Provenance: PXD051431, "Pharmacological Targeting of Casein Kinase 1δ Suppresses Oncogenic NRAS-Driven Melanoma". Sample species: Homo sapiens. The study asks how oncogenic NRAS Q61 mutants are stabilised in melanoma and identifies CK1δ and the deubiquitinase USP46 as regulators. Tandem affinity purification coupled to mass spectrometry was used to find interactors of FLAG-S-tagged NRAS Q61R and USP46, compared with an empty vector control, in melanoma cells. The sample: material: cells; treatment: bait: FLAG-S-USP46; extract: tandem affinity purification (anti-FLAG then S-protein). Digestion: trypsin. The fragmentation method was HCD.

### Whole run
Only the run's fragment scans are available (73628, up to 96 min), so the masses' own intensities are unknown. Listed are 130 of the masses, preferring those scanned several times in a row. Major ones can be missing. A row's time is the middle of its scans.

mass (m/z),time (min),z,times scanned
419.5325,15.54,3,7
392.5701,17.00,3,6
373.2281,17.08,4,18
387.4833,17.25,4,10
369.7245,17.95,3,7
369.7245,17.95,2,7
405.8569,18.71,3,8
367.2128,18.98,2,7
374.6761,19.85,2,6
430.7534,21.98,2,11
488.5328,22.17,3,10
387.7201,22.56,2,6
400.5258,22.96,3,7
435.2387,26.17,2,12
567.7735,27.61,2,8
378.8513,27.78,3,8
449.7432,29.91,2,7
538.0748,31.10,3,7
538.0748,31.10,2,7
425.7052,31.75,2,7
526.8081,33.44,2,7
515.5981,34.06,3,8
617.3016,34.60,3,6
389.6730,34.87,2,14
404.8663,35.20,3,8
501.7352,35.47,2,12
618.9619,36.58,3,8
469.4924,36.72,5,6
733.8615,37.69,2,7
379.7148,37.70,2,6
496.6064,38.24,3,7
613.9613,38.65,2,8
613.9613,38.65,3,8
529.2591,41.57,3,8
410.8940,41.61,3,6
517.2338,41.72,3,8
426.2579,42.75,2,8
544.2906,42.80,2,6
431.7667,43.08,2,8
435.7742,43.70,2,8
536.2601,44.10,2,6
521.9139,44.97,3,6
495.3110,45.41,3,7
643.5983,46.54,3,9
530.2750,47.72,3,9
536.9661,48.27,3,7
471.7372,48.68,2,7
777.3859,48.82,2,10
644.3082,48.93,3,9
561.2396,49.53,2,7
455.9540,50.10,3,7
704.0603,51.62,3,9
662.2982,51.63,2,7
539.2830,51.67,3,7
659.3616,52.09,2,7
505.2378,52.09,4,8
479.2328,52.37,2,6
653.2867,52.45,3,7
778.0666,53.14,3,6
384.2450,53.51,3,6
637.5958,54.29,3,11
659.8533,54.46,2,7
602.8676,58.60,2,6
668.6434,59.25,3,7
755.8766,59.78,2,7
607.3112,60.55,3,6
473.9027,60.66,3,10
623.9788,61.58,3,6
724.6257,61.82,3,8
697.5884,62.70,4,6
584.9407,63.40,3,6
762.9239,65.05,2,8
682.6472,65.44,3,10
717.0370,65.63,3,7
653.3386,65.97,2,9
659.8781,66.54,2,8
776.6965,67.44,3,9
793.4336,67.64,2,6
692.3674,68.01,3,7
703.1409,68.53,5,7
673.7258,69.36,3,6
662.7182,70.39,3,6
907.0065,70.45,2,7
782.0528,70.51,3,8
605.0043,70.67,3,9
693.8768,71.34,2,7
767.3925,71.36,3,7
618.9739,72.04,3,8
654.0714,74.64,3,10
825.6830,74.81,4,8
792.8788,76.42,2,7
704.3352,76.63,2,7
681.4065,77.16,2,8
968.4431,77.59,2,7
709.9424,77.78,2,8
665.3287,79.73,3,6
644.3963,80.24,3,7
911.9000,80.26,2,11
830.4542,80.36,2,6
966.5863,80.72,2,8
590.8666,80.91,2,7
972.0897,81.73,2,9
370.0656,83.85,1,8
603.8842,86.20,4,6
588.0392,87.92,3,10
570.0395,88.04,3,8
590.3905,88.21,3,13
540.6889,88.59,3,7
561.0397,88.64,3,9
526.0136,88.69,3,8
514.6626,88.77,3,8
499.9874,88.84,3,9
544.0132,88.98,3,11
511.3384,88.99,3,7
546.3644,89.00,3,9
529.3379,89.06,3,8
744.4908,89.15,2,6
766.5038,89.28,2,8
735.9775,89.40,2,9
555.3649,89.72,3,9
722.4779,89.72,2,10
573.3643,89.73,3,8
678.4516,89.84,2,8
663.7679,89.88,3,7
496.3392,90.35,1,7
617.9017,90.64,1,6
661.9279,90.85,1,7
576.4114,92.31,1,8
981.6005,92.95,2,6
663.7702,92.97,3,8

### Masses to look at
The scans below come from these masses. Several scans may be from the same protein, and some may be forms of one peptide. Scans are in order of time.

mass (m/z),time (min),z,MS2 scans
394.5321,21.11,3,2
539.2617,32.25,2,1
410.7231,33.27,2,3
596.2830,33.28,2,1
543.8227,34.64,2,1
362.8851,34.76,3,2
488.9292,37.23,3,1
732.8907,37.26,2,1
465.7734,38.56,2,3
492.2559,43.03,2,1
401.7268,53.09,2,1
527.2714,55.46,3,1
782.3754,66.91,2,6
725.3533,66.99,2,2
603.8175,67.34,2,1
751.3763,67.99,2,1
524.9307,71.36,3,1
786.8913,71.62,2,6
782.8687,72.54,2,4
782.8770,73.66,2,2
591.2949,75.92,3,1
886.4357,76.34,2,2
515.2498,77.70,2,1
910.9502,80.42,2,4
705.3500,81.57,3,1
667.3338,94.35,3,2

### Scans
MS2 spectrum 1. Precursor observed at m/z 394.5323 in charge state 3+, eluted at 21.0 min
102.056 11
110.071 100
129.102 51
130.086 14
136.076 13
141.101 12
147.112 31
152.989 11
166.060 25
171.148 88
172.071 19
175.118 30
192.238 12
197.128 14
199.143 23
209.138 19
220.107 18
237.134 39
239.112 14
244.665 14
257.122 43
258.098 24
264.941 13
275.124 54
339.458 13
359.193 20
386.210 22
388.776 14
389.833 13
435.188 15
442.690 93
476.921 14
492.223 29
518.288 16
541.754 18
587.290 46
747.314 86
Explained peaks:
175.12  y1+
386.21  y3+
587.29  y6+
747.31  y7+
442.69  y8++
492.22  y9++
541.75  y10++
199.14  b2+
257.12  y5-NH3++
171.15  a2+
209.14  internal VH-CO
237.13  internal VH
110.07  immonium H
Sequence: VVVHC[+57.0215]GSGPNR
Reliability: 0.99

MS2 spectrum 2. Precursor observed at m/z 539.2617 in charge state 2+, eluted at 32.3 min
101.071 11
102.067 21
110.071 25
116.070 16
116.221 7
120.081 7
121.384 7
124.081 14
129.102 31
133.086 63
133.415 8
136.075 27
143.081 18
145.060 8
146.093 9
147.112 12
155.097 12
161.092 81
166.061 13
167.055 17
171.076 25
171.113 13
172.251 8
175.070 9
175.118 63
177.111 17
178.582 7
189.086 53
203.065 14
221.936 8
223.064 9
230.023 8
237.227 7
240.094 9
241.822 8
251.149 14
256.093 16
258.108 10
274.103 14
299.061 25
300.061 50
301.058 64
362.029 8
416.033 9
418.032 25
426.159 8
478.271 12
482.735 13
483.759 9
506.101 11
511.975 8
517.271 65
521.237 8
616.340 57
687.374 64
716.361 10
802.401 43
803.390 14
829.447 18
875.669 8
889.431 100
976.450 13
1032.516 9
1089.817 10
Explained peaks:
175.12  y1+
517.27  y4+
616.34  y5+
687.37  y6+
802.40  y7+
889.43  y8+
189.09  b2+
171.08  b2-H2O+
258.11  b3-H2O+
161.09  a2+
171.11  internal AV
175.07  internal SS
203.07  internal SD
256.09  internal SDA-H2O
274.10  internal SDA
Sequence: TSSDAVNLDR
Reliability: 0.99

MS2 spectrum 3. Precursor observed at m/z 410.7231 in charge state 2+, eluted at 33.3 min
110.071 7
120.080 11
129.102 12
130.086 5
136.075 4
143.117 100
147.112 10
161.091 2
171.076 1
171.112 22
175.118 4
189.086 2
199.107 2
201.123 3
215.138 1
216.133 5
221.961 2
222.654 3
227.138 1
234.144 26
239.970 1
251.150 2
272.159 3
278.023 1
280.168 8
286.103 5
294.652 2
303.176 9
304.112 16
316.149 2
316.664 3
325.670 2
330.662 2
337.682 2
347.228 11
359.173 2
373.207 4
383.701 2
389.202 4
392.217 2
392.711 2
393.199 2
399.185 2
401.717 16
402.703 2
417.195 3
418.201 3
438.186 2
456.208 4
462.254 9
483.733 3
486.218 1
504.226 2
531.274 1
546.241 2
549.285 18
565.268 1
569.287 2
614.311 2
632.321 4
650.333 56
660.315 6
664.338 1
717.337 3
Explained peaks:
147.11  y1+
234.14  y2+
347.23  y3+
462.25  y4+
549.29  y5+
650.33  y6+
325.67  y6++
171.11  b2+
272.16  b3+
129.10  y1-H2O+
130.09  y1-NH3+
216.13  y2-H2O+
531.27  y5-H2O+
632.32  y6-H2O+
316.66  y6-H2O++
373.21  y7-H2O++
456.21  b5-H2O+
569.29  b6-H2O+
143.12  a2+
401.72  parent-H2O++
161.09  internal TS-CO
171.08  internal TS-H2O
189.09  internal TS
201.12  internal IS
215.14  internal LT
286.10  internal TSD-H2O
304.11  internal TSD
316.15  internal SDI
417.20  internal LTSD
Sequence: GLTSDISK
Reliability: 0.99

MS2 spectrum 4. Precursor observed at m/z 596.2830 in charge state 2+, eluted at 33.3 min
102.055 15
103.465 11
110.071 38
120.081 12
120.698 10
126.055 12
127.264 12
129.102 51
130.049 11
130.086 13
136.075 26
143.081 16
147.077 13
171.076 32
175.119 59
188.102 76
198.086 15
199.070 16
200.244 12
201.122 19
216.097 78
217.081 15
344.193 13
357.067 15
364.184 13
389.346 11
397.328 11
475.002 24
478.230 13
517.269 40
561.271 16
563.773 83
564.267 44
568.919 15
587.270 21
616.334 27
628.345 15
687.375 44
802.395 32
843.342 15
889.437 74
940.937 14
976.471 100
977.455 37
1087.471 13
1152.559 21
Compared with scan 2, the neutral mass is about 114.04 Da heavier. Recurring here: scan 2's y1+, y4+, y5+, y6+, y7+ and y8+.
Explained peaks:
175.12  y1+
517.27  y4+
616.33  y5+
687.38  y6+
344.19  y6++
802.40  y7+
889.44  y8+
976.47  y9+
216.10  b2+
198.09  b2-H2O+
199.07  b2-NH3+
188.10  a2+
587.27  parent-H2O++
Sequence: NTSSDAVNLDR
Reliability: 0.99

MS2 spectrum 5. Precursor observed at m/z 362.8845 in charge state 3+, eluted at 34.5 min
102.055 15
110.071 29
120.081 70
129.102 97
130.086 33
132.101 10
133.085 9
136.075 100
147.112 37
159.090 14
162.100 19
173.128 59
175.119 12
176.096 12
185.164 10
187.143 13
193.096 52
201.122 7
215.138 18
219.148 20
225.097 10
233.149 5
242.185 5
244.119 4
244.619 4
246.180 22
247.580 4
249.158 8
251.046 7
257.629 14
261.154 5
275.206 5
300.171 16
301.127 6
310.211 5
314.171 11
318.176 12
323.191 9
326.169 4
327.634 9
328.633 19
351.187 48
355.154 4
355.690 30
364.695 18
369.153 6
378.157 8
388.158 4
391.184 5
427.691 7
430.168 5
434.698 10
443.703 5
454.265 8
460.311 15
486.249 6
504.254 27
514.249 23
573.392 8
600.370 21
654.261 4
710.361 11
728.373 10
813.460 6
Explained peaks:
147.11  y1+
246.18  y2+
460.31  y4+
573.39  y5+
351.19  b3+
176.10  b3++
514.25  b4+
257.63  b4++
314.17  b5++
364.70  b6++
129.10  y1-H2O+
130.09  y1-NH3+
355.69  b6-H2O++
323.19  a3+
110.07  immonium H
136.08  immonium Y
Sequence: RGHYITIVK
Reliability: 0.99

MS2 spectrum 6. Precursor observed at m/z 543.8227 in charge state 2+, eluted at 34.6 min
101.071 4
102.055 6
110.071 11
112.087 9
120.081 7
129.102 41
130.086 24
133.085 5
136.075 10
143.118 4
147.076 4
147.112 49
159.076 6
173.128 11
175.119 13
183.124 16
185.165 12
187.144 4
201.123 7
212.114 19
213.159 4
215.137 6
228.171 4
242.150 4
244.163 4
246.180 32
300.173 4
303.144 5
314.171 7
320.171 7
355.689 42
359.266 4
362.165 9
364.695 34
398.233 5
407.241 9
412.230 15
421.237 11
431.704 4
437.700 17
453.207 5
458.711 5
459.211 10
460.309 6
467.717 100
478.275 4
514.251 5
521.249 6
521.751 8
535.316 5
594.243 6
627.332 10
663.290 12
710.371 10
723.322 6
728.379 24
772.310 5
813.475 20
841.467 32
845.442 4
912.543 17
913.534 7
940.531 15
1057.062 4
Same neutral mass as scan 5, in a different charge state and at about the same time. Shared peaks include scan 5's b4+, b5++, b6++, y1+, y2+ and y4+.
Explained peaks:
147.11  y1+
246.18  y2+
359.27  y3+
460.31  y4+
514.25  b4+
627.33  b5+
314.17  b5++
728.38  b6+
364.70  b6++
841.47  b7+
421.24  b7++
940.53  b8+
129.10  y1-H2O+
130.09  y1-NH3+
228.17  y2-H2O+
710.37  b6-H2O+
355.69  b6-H2O++
412.23  b7-H2O++
813.48  a7+
912.54  a8+
535.32  parent-NH3++
185.17  internal IV-CO
187.14  internal IT-CO
213.16  internal IV
215.14  internal IT
110.07  immonium H
112.09  immonium R-NH3
136.08  immonium Y
Sequence: RGHYITIVK
Reliability: 0.99

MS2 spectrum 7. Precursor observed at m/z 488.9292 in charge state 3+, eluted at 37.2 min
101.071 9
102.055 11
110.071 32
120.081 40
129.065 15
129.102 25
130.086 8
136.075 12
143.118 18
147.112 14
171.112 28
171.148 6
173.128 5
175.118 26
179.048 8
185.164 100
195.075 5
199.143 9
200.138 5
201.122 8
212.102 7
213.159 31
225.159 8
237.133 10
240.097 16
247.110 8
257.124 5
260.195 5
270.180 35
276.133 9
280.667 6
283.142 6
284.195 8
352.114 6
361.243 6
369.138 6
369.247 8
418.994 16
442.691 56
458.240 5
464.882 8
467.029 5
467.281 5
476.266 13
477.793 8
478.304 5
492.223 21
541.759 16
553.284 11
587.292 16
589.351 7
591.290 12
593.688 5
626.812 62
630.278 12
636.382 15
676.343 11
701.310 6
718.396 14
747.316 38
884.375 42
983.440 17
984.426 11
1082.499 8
Against scan 1, this peptide measures about 283.19 Da heavier. The peaks in common include scan 1's y1+, y6+, y7+, y8++, y9++ and y10++.
Explained peaks:
175.12  y1+
587.29  y6+
747.32  y7+
884.38  y8+
442.69  y8++
983.44  y9+
492.22  y9++
1082.50  y10+
541.76  y10++
591.29  y11++
626.81  y12++
676.34  y13++
213.16  b2+
284.20  b3+
257.12  y5-NH3++
185.16  a2+
143.12  internal VA-CO
171.11  internal VA
171.15  internal VV-CO
199.14  internal VV
212.10  internal PN
237.13  internal VH
270.18  internal VAV
369.25  internal VAVV
110.07  immonium H
Sequence: LVAVVVHC[+57.0215]GSGPNR
Reliability: 0.99

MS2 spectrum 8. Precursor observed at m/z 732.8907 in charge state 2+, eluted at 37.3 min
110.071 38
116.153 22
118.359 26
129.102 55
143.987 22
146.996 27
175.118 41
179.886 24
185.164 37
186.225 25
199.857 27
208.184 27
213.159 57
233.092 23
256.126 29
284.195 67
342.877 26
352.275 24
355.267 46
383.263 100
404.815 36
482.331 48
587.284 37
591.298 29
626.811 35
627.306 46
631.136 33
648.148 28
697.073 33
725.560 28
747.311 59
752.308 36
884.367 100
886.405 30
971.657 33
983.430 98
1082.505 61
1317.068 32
The same neutral mass as scan 7, in a different charge state and at about the same time. Recurring here: that scan's y1+, y6+, y7+, y8+, y9+, y10+, y11++ and y12++.
Explained peaks:
175.12  y1+
587.28  y6+
747.31  y7+
884.37  y8+
983.43  y9+
1082.51  y10+
591.30  y11++
626.81  y12++
213.16  b2+
284.20  b3+
383.26  b4+
482.33  b5+
185.16  a2+
355.27  a4+
110.07  immonium H
Sequence: LVAVVVHC[+57.0215]GSGPNR
Reliability: 0.99

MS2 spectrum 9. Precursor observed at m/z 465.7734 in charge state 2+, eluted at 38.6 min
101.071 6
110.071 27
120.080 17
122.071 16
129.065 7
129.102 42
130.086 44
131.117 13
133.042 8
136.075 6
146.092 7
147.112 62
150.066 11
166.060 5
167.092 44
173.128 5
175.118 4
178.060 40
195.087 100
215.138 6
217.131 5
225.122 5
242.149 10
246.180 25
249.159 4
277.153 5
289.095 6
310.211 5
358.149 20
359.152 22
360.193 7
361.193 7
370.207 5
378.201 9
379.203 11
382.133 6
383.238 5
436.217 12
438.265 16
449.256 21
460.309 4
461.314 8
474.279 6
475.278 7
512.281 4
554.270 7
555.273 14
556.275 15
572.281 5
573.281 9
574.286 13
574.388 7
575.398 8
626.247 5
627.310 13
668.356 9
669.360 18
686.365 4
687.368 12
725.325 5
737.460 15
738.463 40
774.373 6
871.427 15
Relative to scan 6, the neutral mass is about 156.10 Da lighter. The peaks in common include that scan's y1+, y2+ and y4+. Shifted by that mass: that scan's b4+ to 358.15 (b3+ here), b6+ to 572.28 (b5+ here).
Explained peaks:
147.11  y1+
246.18  y2+
460.31  y4+
195.09  b2+
358.15  b3+
572.28  b5+
129.10  y1-H2O+
130.09  y1-NH3+
554.27  b5-H2O+
167.09  a2+
360.19  internal YIT-H2O
378.20  internal YIT
110.07  immonium H
136.08  immonium Y
Sequence: GHYITIVK
Reliability: 0.99

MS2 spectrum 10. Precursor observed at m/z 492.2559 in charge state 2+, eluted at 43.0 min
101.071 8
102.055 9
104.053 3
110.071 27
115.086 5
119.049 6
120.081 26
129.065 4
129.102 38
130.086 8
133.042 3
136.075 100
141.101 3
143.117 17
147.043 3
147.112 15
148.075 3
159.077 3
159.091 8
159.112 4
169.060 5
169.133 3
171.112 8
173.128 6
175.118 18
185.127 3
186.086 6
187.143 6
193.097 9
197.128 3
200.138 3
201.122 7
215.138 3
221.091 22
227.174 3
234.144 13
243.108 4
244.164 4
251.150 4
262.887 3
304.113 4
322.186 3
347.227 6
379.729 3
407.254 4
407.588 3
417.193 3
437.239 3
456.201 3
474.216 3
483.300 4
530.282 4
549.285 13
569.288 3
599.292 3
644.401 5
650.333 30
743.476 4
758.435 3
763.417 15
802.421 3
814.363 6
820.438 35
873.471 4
Compared with scan 3, this peptide measures about 163.07 Da heavier. Recurring here: that scan's y1+, y2+, y3+, y5+ and y6+.
Explained peaks:
147.11  y1+
234.14  y2+
347.23  y3+
549.29  y5+
650.33  y6+
763.42  y7+
820.44  y8+
221.09  b2+
129.10  y1-H2O+
130.09  y1-NH3+
802.42  y8-H2O+
193.10  a2+
143.12  internal GL-CO
171.11  internal GL
173.13  internal IS-CO
187.14  internal LT-CO
197.13  internal LT-H2O
201.12  internal IS
215.14  internal LT
304.11  internal TSD
136.08  immonium Y
Sequence: YGLTSDISK
Reliability: 0.99

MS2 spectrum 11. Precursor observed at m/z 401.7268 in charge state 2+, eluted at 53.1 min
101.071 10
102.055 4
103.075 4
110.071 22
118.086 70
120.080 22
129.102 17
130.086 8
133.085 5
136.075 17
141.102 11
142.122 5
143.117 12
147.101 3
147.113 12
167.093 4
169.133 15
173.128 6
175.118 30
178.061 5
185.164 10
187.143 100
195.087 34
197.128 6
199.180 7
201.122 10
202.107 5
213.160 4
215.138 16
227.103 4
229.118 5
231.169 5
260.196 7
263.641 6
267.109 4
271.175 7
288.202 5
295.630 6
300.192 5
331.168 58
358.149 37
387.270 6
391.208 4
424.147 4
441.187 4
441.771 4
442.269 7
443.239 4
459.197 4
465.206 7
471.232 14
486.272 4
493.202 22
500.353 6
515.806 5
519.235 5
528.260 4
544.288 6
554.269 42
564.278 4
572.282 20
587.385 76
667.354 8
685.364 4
Against scan 9, the neutral mass is about 128.09 Da lighter. Shared peaks include scan 9's b2+, b3+ and b5+. Shifted by that mass: scan 9's y2+ to 118.09 (y1+ here).
Explained peaks:
118.09  y1+
231.17  y2+
195.09  b2+
358.15  b3+
471.23  b4+
572.28  b5+
685.36  b6+
213.16  y2-H2O+
554.27  b5-H2O+
667.35  b6-H2O+
167.09  a2+
443.24  a4+
544.29  a5+
110.07  immonium H
136.08  immonium Y
Sequence: GHYITIV
Reliability: 0.95

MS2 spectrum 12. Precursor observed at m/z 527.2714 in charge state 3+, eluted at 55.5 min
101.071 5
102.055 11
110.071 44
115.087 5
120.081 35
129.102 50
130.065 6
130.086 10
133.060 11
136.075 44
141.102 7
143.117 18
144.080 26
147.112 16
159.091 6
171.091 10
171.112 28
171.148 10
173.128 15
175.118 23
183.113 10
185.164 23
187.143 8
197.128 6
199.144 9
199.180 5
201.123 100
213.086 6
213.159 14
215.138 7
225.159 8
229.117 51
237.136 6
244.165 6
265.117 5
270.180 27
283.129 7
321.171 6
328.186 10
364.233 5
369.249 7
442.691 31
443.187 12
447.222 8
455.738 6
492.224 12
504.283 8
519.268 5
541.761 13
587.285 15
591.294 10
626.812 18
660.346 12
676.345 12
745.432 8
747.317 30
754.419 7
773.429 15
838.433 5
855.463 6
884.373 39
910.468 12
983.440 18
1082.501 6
Against scan 8, the neutral mass is about 115.03 Da heavier. Shared peaks include scan 8's y1+, y6+, y7+, y8+, y9+, y10+, y11++ and y12++. Shifted by that mass: that scan's b2+ to 328.19 (b3+ here).
Explained peaks:
175.12  y1+
587.29  y6+
747.32  y7+
884.37  y8+
442.69  y8++
983.44  y9+
492.22  y9++
1082.50  y10+
541.76  y10++
591.29  y11++
626.81  y12++
676.35  y13++
229.12  b2+
328.19  b3+
201.12  a2+
143.12  internal VA-CO
171.11  internal VA
171.15  internal VV-CO
185.16  internal LV-CO
199.14  internal VV
213.16  internal LV
270.18  internal VAV
369.25  internal VAVV
110.07  immonium H
Sequence: DLVAVVVHC[+57.0215]GSGPNR
Reliability: 0.99

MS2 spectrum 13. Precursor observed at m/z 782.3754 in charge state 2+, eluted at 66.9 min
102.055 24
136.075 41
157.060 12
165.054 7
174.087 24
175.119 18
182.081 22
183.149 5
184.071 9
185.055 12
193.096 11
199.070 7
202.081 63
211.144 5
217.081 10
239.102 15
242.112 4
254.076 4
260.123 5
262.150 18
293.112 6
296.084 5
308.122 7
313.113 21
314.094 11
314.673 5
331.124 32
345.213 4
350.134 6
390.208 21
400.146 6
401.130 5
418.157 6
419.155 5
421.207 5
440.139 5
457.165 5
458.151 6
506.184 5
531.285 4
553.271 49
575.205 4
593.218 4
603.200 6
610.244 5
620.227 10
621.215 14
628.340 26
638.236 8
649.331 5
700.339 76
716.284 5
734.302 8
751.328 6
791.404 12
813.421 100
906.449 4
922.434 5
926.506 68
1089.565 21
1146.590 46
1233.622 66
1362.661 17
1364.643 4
Explained peaks:
175.12  y1+
262.15  y2+
390.21  y3+
553.27  y4+
700.34  y5+
813.42  y6+
926.51  y7+
1089.57  y8+
1146.59  y9+
1233.62  y10+
1362.66  y11+
202.08  b2+
331.12  b3+
418.16  b4+
638.24  b6+
751.33  b7+
184.07  b2-H2O+
185.06  b2-NH3+
313.11  b3-H2O+
314.09  b3-NH3+
400.15  b4-H2O+
401.13  b4-NH3+
457.17  b5-H2O+
458.15  b5-NH3+
620.23  b6-H2O+
621.22  b6-NH3+
734.30  b7-NH3+
174.09  a2+
610.24  a6+
199.07  internal SE-H2O
217.08  internal SE
308.12  internal SGY
421.21  internal SGYI
102.06  immonium E
136.08  immonium Y
Sequence: NSESGYILFYQSR
Reliability: 0.99

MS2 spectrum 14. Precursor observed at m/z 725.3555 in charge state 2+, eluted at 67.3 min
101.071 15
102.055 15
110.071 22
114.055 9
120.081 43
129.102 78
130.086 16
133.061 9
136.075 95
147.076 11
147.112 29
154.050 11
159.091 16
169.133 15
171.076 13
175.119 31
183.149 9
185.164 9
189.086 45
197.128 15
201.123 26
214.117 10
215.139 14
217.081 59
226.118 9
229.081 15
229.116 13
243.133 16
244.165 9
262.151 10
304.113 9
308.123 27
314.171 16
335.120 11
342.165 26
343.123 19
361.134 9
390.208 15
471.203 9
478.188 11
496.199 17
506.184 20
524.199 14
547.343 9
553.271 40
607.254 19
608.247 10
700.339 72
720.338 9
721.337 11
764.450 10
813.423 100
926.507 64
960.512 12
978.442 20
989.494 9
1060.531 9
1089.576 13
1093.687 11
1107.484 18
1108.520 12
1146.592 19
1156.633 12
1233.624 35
Compared with scan 13, the neutral mass is about 114.04 Da lighter. Recurring here: that scan's y3+, y4+, y5+, y6+, y7+, y8+, y9+ and y10+. Moved by the same mass: that scan's b3+ to 217.08 (b2+ here), b4+ to 304.11 (b3+ here), b6+ to 524.20 (b5+ here).
Explained peaks:
175.12  y1+
262.15  y2+
390.21  y3+
553.27  y4+
700.34  y5+
813.42  y6+
926.51  y7+
1089.58  y8+
1146.59  y9+
1233.62  y10+
217.08  b2+
304.11  b3+
361.13  b4+
524.20  b5+
343.12  b4-H2O+
506.18  b5-H2O+
189.09  a2+
496.20  a5+
308.12  internal SGY
101.07  immonium Q
102.06  immonium E
120.08  immonium F
136.08  immonium Y
Sequence: SESGYILFYQSR
Reliability: 0.99

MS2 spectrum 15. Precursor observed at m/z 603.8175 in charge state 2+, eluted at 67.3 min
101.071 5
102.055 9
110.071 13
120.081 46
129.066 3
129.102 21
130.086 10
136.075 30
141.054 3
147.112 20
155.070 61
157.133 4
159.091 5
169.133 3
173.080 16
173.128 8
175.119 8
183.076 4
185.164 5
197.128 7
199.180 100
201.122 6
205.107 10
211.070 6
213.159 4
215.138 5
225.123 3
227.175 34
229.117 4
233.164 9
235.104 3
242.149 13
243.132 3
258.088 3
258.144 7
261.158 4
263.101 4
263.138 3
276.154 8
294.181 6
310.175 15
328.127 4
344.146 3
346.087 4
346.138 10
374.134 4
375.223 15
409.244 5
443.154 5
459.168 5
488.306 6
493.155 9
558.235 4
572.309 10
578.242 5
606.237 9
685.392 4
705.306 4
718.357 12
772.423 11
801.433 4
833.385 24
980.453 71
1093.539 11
Explained peaks:
147.11  y1+
276.15  y2+
375.22  y3+
488.31  y4+
718.36  y6+
833.39  y7+
980.45  y8+
1093.54  y9+
227.18  b2+
129.10  y1-H2O+
130.09  y1-NH3+
258.14  y2-H2O+
199.18  a2+
185.16  internal IV-CO
201.12  internal DI-CO
213.16  internal IV
229.12  internal DI
233.16  internal LF-CO
261.16  internal LF
263.10  internal FD
344.15  internal DDI
346.09  internal DDD
459.17  internal DDDI
493.16  internal FDDD
102.06  immonium E
120.08  immonium F
Sequence: LLFDDDIVEK
Reliability: 0.99

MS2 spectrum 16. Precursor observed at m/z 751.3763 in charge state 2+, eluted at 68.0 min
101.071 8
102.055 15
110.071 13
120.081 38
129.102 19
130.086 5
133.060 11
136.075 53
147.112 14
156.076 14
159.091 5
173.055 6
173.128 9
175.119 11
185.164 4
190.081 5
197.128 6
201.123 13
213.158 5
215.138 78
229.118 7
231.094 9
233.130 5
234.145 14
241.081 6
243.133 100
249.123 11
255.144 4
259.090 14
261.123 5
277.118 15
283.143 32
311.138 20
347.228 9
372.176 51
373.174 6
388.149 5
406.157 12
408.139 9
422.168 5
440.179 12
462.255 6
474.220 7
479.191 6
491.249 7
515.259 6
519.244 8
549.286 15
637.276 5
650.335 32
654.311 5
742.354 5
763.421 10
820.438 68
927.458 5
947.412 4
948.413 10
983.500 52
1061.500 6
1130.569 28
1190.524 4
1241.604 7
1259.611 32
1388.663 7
Compared with scan 10, the neutral mass is about 518.24 Da heavier. Shared peaks include scan 10's y1+, y2+, y3+, y5+, y6+, y7+ and y8+.
Explained peaks:
147.11  y1+
234.15  y2+
347.23  y3+
462.26  y4+
549.29  y5+
650.34  y6+
763.42  y7+
820.44  y8+
983.50  y9+
1130.57  y10+
1259.61  y11+
1388.66  y12+
243.13  b2+
372.18  b3+
519.24  b4+
129.10  y1-H2O+
130.09  y1-NH3+
1241.60  y11-H2O+
215.14  a2+
491.25  a4+
173.13  internal IS-CO
201.12  internal IS
229.12  internal DI
241.08  internal EE-H2O
249.12  internal EF-CO
259.09  internal EE
277.12  internal EF
283.14  internal FY-CO
311.14  internal FY
388.15  internal EEF-H2O
406.16  internal EEF
422.17  internal EFY-H2O
440.18  internal EFY
102.06  immonium E
120.08  immonium F
136.08  immonium Y
Sequence: IEEFYGLTSDISK
Reliability: 0.99

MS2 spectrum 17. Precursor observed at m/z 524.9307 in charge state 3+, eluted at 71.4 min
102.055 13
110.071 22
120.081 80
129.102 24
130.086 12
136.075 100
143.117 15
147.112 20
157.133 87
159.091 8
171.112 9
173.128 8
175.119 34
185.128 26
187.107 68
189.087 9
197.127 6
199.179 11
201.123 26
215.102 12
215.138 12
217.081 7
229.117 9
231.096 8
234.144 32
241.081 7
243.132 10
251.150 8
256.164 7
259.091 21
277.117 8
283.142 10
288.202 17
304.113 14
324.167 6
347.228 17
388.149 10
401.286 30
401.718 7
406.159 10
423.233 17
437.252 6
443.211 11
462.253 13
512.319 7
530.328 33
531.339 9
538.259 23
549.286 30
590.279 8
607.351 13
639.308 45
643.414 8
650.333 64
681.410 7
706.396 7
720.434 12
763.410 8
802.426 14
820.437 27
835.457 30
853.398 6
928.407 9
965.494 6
Compared with scan 16, this peptide measures about 71.03 Da heavier. The peaks in common include scan 16's y1+, y2+, y3+, y4+, y5+, y6+, y7+ and y8+. Moved by the same mass: scan 16's b3+ to 443.21 (b4+ here), b4+ to 590.28 (b5+ here).
Explained peaks:
147.11  y1+
234.14  y2+
347.23  y3+
462.25  y4+
549.29  y5+
650.33  y6+
763.41  y7+
820.44  y8+
185.13  b2+
443.21  b4+
590.28  b5+
129.10  y1-H2O+
130.09  y1-NH3+
802.43  y8-H2O+
401.72  y8-H2O++
965.49  y9-H2O+
157.13  a2+
143.12  internal GL-CO
171.11  internal GL
173.13  internal IS-CO
189.09  internal TS
197.13  internal LT-H2O
201.12  internal IS
215.14  internal LT
229.12  internal DI
231.10  internal EE-CO
241.08  internal EE-H2O
243.13  internal IE
259.09  internal EE
277.12  internal EF
304.11  internal TSD
388.15  internal EEF-H2O
406.16  internal EEF
102.06  immonium E
120.08  immonium F
136.08  immonium Y
Sequence: AIEEFYGLTSDISK
Reliability: 0.99

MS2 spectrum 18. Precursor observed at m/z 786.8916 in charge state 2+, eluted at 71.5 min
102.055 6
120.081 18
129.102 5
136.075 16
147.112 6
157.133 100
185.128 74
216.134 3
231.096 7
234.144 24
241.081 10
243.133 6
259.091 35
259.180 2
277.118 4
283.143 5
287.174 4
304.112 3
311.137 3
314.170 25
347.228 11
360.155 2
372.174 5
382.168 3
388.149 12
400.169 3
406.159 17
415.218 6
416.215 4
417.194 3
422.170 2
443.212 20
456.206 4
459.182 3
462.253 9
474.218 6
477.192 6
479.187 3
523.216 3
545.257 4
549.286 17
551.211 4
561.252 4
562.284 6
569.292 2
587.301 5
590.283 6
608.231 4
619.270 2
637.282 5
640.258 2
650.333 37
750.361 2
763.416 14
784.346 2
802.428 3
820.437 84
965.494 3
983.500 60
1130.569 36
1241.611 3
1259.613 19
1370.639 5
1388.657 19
The same neutral mass as scan 17, in a different charge state and at about the same time. Recurring here: that scan's y1+, y2+, y3+, y4+, y5+, y6+, y7+ and y8+.
Explained peaks:
147.11  y1+
234.14  y2+
347.23  y3+
462.25  y4+
549.29  y5+
650.33  y6+
763.42  y7+
820.44  y8+
983.50  y9+
1130.57  y10+
1259.61  y11+
1388.66  y12+
185.13  b2+
314.17  b3+
443.21  b4+
590.28  b5+
129.10  y1-H2O+
216.13  y2-H2O+
802.43  y8-H2O+
965.49  y9-H2O+
1241.61  y11-H2O+
1370.64  y12-H2O+
157.13  a2+
415.22  a4+
562.28  a5+
231.10  internal EE-CO
241.08  internal EE-H2O
243.13  internal IE
259.09  internal EE
277.12  internal EF
283.14  internal FY-CO
304.11  internal TSD
311.14  internal FY
372.17  internal IEE
388.15  internal EEF-H2O
406.16  internal EEF
417.19  internal LTSD
102.06  immonium E
120.08  immonium F
136.08  immonium Y
Sequence: AIEEFYGLTSDISK
Reliability: 0.99

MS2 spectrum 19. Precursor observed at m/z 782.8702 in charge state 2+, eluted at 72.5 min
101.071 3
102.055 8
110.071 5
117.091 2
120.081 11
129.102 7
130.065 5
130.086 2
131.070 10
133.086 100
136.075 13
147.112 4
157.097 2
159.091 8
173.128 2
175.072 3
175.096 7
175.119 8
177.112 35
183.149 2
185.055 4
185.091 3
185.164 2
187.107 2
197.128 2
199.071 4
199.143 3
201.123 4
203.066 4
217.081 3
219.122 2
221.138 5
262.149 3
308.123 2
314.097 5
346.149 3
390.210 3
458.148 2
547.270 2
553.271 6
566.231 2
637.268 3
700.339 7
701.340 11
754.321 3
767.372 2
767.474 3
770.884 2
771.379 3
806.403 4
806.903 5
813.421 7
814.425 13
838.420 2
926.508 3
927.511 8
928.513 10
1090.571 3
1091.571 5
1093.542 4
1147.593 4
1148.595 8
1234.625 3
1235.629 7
Against scan 13, the neutral mass is about 0.99 Da heavier. Shared peaks include that scan's y1+, y2+, y3+, y4+, y5+, y6+ and y7+. Moved by the same mass: scan 13's b2+ to 203.07.
Explained peaks:
175.12  y1+
262.15  y2+
390.21  y3+
553.27  y4+
700.34  y5+
813.42  y6+
926.51  y7+
203.07  b2+
185.06  b2-H2O+
314.10  b3-H2O+
458.15  b5-H2O+
175.07  a2+
101.07  immonium Q
102.06  immonium E
120.08  immonium F
136.08  immonium Y
Sequence: N[+0.9840]SESGYILFYQSR
Reliability: 0.98

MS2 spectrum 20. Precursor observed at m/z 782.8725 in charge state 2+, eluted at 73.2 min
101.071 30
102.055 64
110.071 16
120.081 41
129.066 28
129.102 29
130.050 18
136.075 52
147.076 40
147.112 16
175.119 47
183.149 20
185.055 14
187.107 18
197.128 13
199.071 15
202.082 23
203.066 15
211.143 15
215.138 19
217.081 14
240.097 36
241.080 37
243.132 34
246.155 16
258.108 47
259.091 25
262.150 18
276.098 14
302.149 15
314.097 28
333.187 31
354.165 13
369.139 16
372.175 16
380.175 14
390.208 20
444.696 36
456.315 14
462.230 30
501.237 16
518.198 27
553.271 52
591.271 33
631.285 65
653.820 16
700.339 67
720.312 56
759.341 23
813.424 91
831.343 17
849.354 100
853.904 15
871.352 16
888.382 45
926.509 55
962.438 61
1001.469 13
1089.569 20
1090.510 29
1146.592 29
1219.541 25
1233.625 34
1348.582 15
The same precursor as scan 19. Shared peaks include scan 19's b2+, y1+, y2+, y3+, y4+, y5+, y6+ and y7+.
Explained peaks:
175.12  y1+
262.15  y2+
390.21  y3+
553.27  y4+
700.34  y5+
813.42  y6+
926.51  y7+
1089.57  y8+
1146.59  y9+
1233.63  y10+
203.07  b2+
185.06  b2-H2O+
314.10  b3-H2O+
101.07  immonium Q
102.06  immonium E
120.08  immonium F
136.08  immonium Y
Sequence: N[+0.9840]SESGYILFYQSR
Reliability: 0.90
Next best: NSESGYILFYQSR selected as M+1 (confidence 0.10)
Deamidation and a 13C precursor both add about 1 Da.

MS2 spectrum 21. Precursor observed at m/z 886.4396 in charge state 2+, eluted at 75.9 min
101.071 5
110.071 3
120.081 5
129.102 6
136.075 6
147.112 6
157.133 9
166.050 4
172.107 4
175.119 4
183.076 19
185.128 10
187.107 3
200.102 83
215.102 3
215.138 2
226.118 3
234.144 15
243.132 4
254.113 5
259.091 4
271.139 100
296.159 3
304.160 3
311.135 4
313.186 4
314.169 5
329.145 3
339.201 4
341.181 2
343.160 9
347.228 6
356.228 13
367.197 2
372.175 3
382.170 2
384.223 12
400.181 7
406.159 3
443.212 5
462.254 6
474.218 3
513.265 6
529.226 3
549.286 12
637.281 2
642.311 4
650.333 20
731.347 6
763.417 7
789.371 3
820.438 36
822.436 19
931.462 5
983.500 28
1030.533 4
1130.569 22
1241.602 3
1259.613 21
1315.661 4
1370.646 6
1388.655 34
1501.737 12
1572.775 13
Relative to scan 17, the neutral mass is about 199.09 Da heavier. Recurring here: scan 17's y1+, y2+, y3+, y4+, y5+, y6+, y7+ and y8+. Shifted by that mass: scan 17's b2+ to 384.22 (b4+ here), b4+ to 642.31 (b6+ here), b5+ to 789.37 (b7+ here).
Explained peaks:
147.11  y1+
234.14  y2+
347.23  y3+
462.25  y4+
549.29  y5+
650.33  y6+
763.42  y7+
820.44  y8+
983.50  y9+
1130.57  y10+
1259.61  y11+
1388.66  y12+
1501.74  y13+
1572.78  y14+
200.10  b2+
271.14  b3+
384.22  b4+
513.27  b5+
642.31  b6+
789.37  b7+
129.10  y1-H2O+
1241.60  y11-H2O+
1370.65  y12-H2O+
183.08  b2-NH3+
254.11  b3-NH3+
367.20  b4-NH3+
172.11  a2+
356.23  a4+
157.13  internal AI-CO
185.13  internal AI
215.14  internal LT
243.13  internal IE
259.09  internal EE
296.16  internal AIE-H2O
311.14  internal FY
313.19  internal QAI
314.17  internal AIE
372.18  internal IEE
406.16  internal EEF
443.21  internal AIEE
101.07  immonium Q
120.08  immonium F
136.08  immonium Y
Sequence: AQAIEEFYGLTSDISK
Reliability: 0.99

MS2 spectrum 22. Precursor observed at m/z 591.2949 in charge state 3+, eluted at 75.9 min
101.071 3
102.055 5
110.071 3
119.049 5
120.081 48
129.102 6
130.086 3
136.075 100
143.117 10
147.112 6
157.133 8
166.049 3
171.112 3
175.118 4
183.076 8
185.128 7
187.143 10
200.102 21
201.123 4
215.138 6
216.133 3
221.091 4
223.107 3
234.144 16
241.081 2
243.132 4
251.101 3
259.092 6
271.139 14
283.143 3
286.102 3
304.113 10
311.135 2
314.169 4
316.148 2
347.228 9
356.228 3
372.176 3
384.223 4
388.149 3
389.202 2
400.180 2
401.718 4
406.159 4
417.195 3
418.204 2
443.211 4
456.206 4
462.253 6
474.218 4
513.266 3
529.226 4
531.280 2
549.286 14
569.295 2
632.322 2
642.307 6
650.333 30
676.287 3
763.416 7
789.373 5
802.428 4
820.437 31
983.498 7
The same neutral mass as scan 21, at another charge and at about the same time. Recurring here: that scan's y2+, y3+, y4+, y5+, y6+, y7+, y8+ and y9+.
Explained peaks:
147.11  y1+
234.14  y2+
347.23  y3+
462.25  y4+
549.29  y5+
650.33  y6+
763.42  y7+
820.44  y8+
983.50  y9+
200.10  b2+
271.14  b3+
384.22  b4+
513.27  b5+
642.31  b6+
789.37  b7+
129.10  y1-H2O+
130.09  y1-NH3+
216.13  y2-H2O+
531.28  y5-H2O+
632.32  y6-H2O+
802.43  y8-H2O+
401.72  y8-H2O++
183.08  b2-NH3+
356.23  a4+
143.12  internal GL-CO
157.13  internal AI-CO
171.11  internal GL
185.13  internal AI
187.14  internal LT-CO
201.12  internal IS
215.14  internal LT
221.09  internal YG
241.08  internal EE-H2O
243.13  internal IE
259.09  internal EE
283.14  internal FY-CO
286.10  internal TSD-H2O
304.11  internal TSD
311.14  internal FY
314.17  internal AIE
316.15  internal SDI
372.18  internal IEE
388.15  internal EEF-H2O
406.16  internal EEF
417.20  internal LTSD
443.21  internal AIEE
101.07  immonium Q
102.06  immonium E
120.08  immonium F
136.08  immonium Y
Sequence: AQAIEEFYGLTSDISK
Reliability: 0.99

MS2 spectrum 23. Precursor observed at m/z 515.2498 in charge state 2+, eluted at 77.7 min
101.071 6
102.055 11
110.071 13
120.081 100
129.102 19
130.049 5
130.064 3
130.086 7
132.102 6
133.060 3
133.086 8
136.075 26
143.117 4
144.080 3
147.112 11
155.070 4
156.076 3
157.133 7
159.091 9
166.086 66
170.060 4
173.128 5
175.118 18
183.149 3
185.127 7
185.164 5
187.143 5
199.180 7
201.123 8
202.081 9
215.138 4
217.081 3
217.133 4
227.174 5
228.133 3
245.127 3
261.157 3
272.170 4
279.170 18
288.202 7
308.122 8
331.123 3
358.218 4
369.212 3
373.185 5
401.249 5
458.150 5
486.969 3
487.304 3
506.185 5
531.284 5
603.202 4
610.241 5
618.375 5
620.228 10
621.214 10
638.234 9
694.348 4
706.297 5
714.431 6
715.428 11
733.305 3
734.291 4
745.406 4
Compared with scan 13, the neutral mass is about 534.25 Da lighter. Recurring here: that scan's b2+, b3+ and b6+. Shifted by that mass: that scan's y5+ to 166.09 (y1+ here), y6+ to 279.17 (y2+ here).
Explained peaks:
166.09  y1+
279.17  y2+
202.08  b2+
331.12  b3+
638.23  b6+
261.16  y2-H2O+
458.15  b5-NH3+
620.23  b6-H2O+
621.21  b6-NH3+
733.31  b7-H2O+
734.29  b7-NH3+
610.24  a6+
199.18  internal IL-CO
217.08  internal SE
227.17  internal IL
308.12  internal SGY
102.06  immonium E
120.08  immonium F
136.08  immonium Y
Sequence: NSESGYILF
Reliability: 0.99

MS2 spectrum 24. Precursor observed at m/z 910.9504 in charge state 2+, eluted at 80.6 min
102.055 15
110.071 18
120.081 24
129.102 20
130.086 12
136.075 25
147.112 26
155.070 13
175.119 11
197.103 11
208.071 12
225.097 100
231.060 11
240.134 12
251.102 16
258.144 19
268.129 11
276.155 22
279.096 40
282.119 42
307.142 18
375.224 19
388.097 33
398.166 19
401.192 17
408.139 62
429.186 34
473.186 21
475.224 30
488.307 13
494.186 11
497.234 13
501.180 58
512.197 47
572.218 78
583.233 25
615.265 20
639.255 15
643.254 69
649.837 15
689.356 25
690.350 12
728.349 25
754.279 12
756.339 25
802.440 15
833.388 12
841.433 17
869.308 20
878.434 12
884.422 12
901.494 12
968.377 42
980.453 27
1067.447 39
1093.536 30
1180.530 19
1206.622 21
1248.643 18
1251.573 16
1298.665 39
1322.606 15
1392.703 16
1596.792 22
Relative to scan 15, this peptide measures about 614.27 Da heavier. Shared peaks include scan 15's y1+, y2+, y3+, y4+, y7+, y8+ and y9+. Shifted by that mass: scan 15's b2+ to 841.43 (b7+ here).
Explained peaks:
147.11  y1+
276.16  y2+
375.22  y3+
488.31  y4+
833.39  y7+
980.45  y8+
1093.54  y9+
1206.62  y10+
1392.70  y11+
1596.79  y13+
225.10  b2+
282.12  b3+
429.19  b4+
615.27  b5+
728.35  b6+
841.43  b7+
129.10  y1-H2O+
130.09  y1-NH3+
258.14  y2-H2O+
197.10  a2+
401.19  a4+
102.06  immonium E
110.07  immonium H
120.08  immonium F
Sequence: SHGFWLLFDDDIVEK
Reliability: 0.99

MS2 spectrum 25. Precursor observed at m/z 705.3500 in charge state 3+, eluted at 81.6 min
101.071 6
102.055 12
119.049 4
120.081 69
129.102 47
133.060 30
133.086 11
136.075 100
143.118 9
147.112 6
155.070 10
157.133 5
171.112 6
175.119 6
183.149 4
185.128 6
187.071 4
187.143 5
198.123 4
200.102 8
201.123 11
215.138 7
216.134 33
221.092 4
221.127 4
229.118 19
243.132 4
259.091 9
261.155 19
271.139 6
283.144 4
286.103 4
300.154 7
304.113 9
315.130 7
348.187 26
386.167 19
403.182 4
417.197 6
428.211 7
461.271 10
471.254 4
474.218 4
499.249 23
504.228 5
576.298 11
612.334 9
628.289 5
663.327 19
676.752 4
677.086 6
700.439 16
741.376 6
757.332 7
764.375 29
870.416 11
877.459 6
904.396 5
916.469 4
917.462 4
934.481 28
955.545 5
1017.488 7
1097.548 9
Explained peaks:
133.06  y1+
261.16  y2+
348.19  y3+
461.27  y4+
576.30  y5+
663.33  y6+
764.38  y7+
877.46  y8+
934.48  y9+
1097.55  y10+
229.12  b2+
300.15  b3+
428.21  b4+
499.25  b5+
612.33  b6+
741.38  b7+
870.42  b8+
1017.49  b9+
916.47  y9-H2O+
917.46  y9-NH3+
201.12  a2+
471.25  a5+
143.12  internal GL-CO
157.13  internal AI-CO
171.11  internal GL
185.13  internal AI
187.07  internal DA
187.14  internal LT-CO
198.12  internal SK-H2O
200.10  internal AQ
215.14  internal LT
216.13  internal SK
221.09  internal YG
243.13  internal IE
259.09  internal EE
271.14  internal AQA
286.10  internal TSD-H2O
304.11  internal TSD
315.13  internal DAQ
386.17  internal DAQA
403.18  internal SDIS
417.20  internal LTSD
101.07  immonium Q
102.06  immonium E
120.08  immonium F
136.08  immonium Y
Sequence: IDAQAIEEFYGLTSDISKN
Reliability: 0.99

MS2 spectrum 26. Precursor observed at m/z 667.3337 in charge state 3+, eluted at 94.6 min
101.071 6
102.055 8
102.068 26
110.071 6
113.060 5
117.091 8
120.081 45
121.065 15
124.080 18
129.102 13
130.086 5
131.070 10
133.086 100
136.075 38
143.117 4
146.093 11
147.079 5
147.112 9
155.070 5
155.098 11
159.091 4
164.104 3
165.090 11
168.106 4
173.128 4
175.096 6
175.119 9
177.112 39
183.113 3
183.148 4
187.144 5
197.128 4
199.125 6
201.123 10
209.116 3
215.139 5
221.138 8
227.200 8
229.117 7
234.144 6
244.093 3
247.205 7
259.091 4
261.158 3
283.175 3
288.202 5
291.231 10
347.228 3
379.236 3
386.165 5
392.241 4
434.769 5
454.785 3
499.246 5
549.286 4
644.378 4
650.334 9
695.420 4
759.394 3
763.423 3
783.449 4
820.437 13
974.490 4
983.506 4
Compared with scan 25, this peptide measures about 114.05 Da lighter. Shared peaks include scan 25's b2+ and b5+. Shifted by that mass: scan 25's y2+ to 147.11 (y1+ here), y3+ to 234.14 (y2+ here), y4+ to 347.23 (y3+ here), y6+ to 549.29 (y5+ here), y7+ to 650.33 (y6+ here).
Explained peaks:
147.11  y1+
234.14  y2+
347.23  y3+
549.29  y5+
650.33  y6+
763.42  y7+
820.44  y8+
983.51  y9+
229.12  b2+
499.25  b5+
129.10  y1-H2O+
130.09  y1-NH3+
201.12  a2+
386.17  internal DAQA
101.07  immonium Q
102.06  immonium E
120.08  immonium F
136.08  immonium Y
Sequence: IDAQAIEEFYGLTSDISK
Reliability: 0.99

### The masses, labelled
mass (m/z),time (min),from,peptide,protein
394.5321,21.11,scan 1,VVVHC[+57.0215]GSGPNR,USP46 (or a close relative)
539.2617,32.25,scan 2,TSSDAVNLDR,USP46
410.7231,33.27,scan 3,GLTSDISK,USP46 (or a close relative)
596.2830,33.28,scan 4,NTSSDAVNLDR,USP46
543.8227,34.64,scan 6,RGHYITIVK,USP46
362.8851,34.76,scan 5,RGHYITIVK,USP46
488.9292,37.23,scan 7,LVAVVVHC[+57.0215]GSGPNR,USP46 (or a close relative)
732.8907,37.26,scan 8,LVAVVVHC[+57.0215]GSGPNR,USP46 (or a close relative)
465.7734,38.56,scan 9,GHYITIVK,USP46
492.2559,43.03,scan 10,YGLTSDISK,USP46 (or a close relative)
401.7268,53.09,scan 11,GHYITIV,USP46
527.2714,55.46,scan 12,DLVAVVVHC[+57.0215]GSGPNR,USP46 (or a close relative)
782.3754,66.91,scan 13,NSESGYILFYQSR,USP46 (or a close relative)
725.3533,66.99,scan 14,SESGYILFYQSR,USP46 (or a close relative)
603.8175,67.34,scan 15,LLFDDDIVEK,USP46 (or a close relative)
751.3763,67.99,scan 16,IEEFYGLTSDISK,USP46 (or a close relative)
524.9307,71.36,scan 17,AIEEFYGLTSDISK,USP46 (or a close relative)
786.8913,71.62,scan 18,AIEEFYGLTSDISK,USP46 (or a close relative)
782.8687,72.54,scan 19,N[+0.9840]SESGYILFYQSR,USP46 (or a close relative)
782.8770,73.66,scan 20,N[+0.9840]SESGYILFYQSR,USP46 (or a close relative)
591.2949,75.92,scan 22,AQAIEEFYGLTSDISK,USP46 (or a close relative)
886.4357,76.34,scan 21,AQAIEEFYGLTSDISK,USP46 (or a close relative)
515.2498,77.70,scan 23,NSESGYILF,USP46 (or a close relative)
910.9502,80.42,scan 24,SHGFWLLFDDDIVEK,USP46
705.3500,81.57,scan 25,IDAQAIEEFYGLTSDISKN,USP46 (or a close relative)
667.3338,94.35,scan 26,IDAQAIEEFYGLTSDISK,USP46 (or a close relative)

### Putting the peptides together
- Scans 1, 2, 3, 4, 5, 6, 7, 8, 9, 10, 11, 12, 13, 14, 15, 16, 17, 18, 19, 20, 21, 22, 23, 24, 25 and 26: 20 peptides of Ubiquitin carboxyl-terminal hydrolase 46 (USP46, P62068). These scans cover residues 284-294 and 297-365 of its 366 residues. 14 of the peptides could also come from a close relative.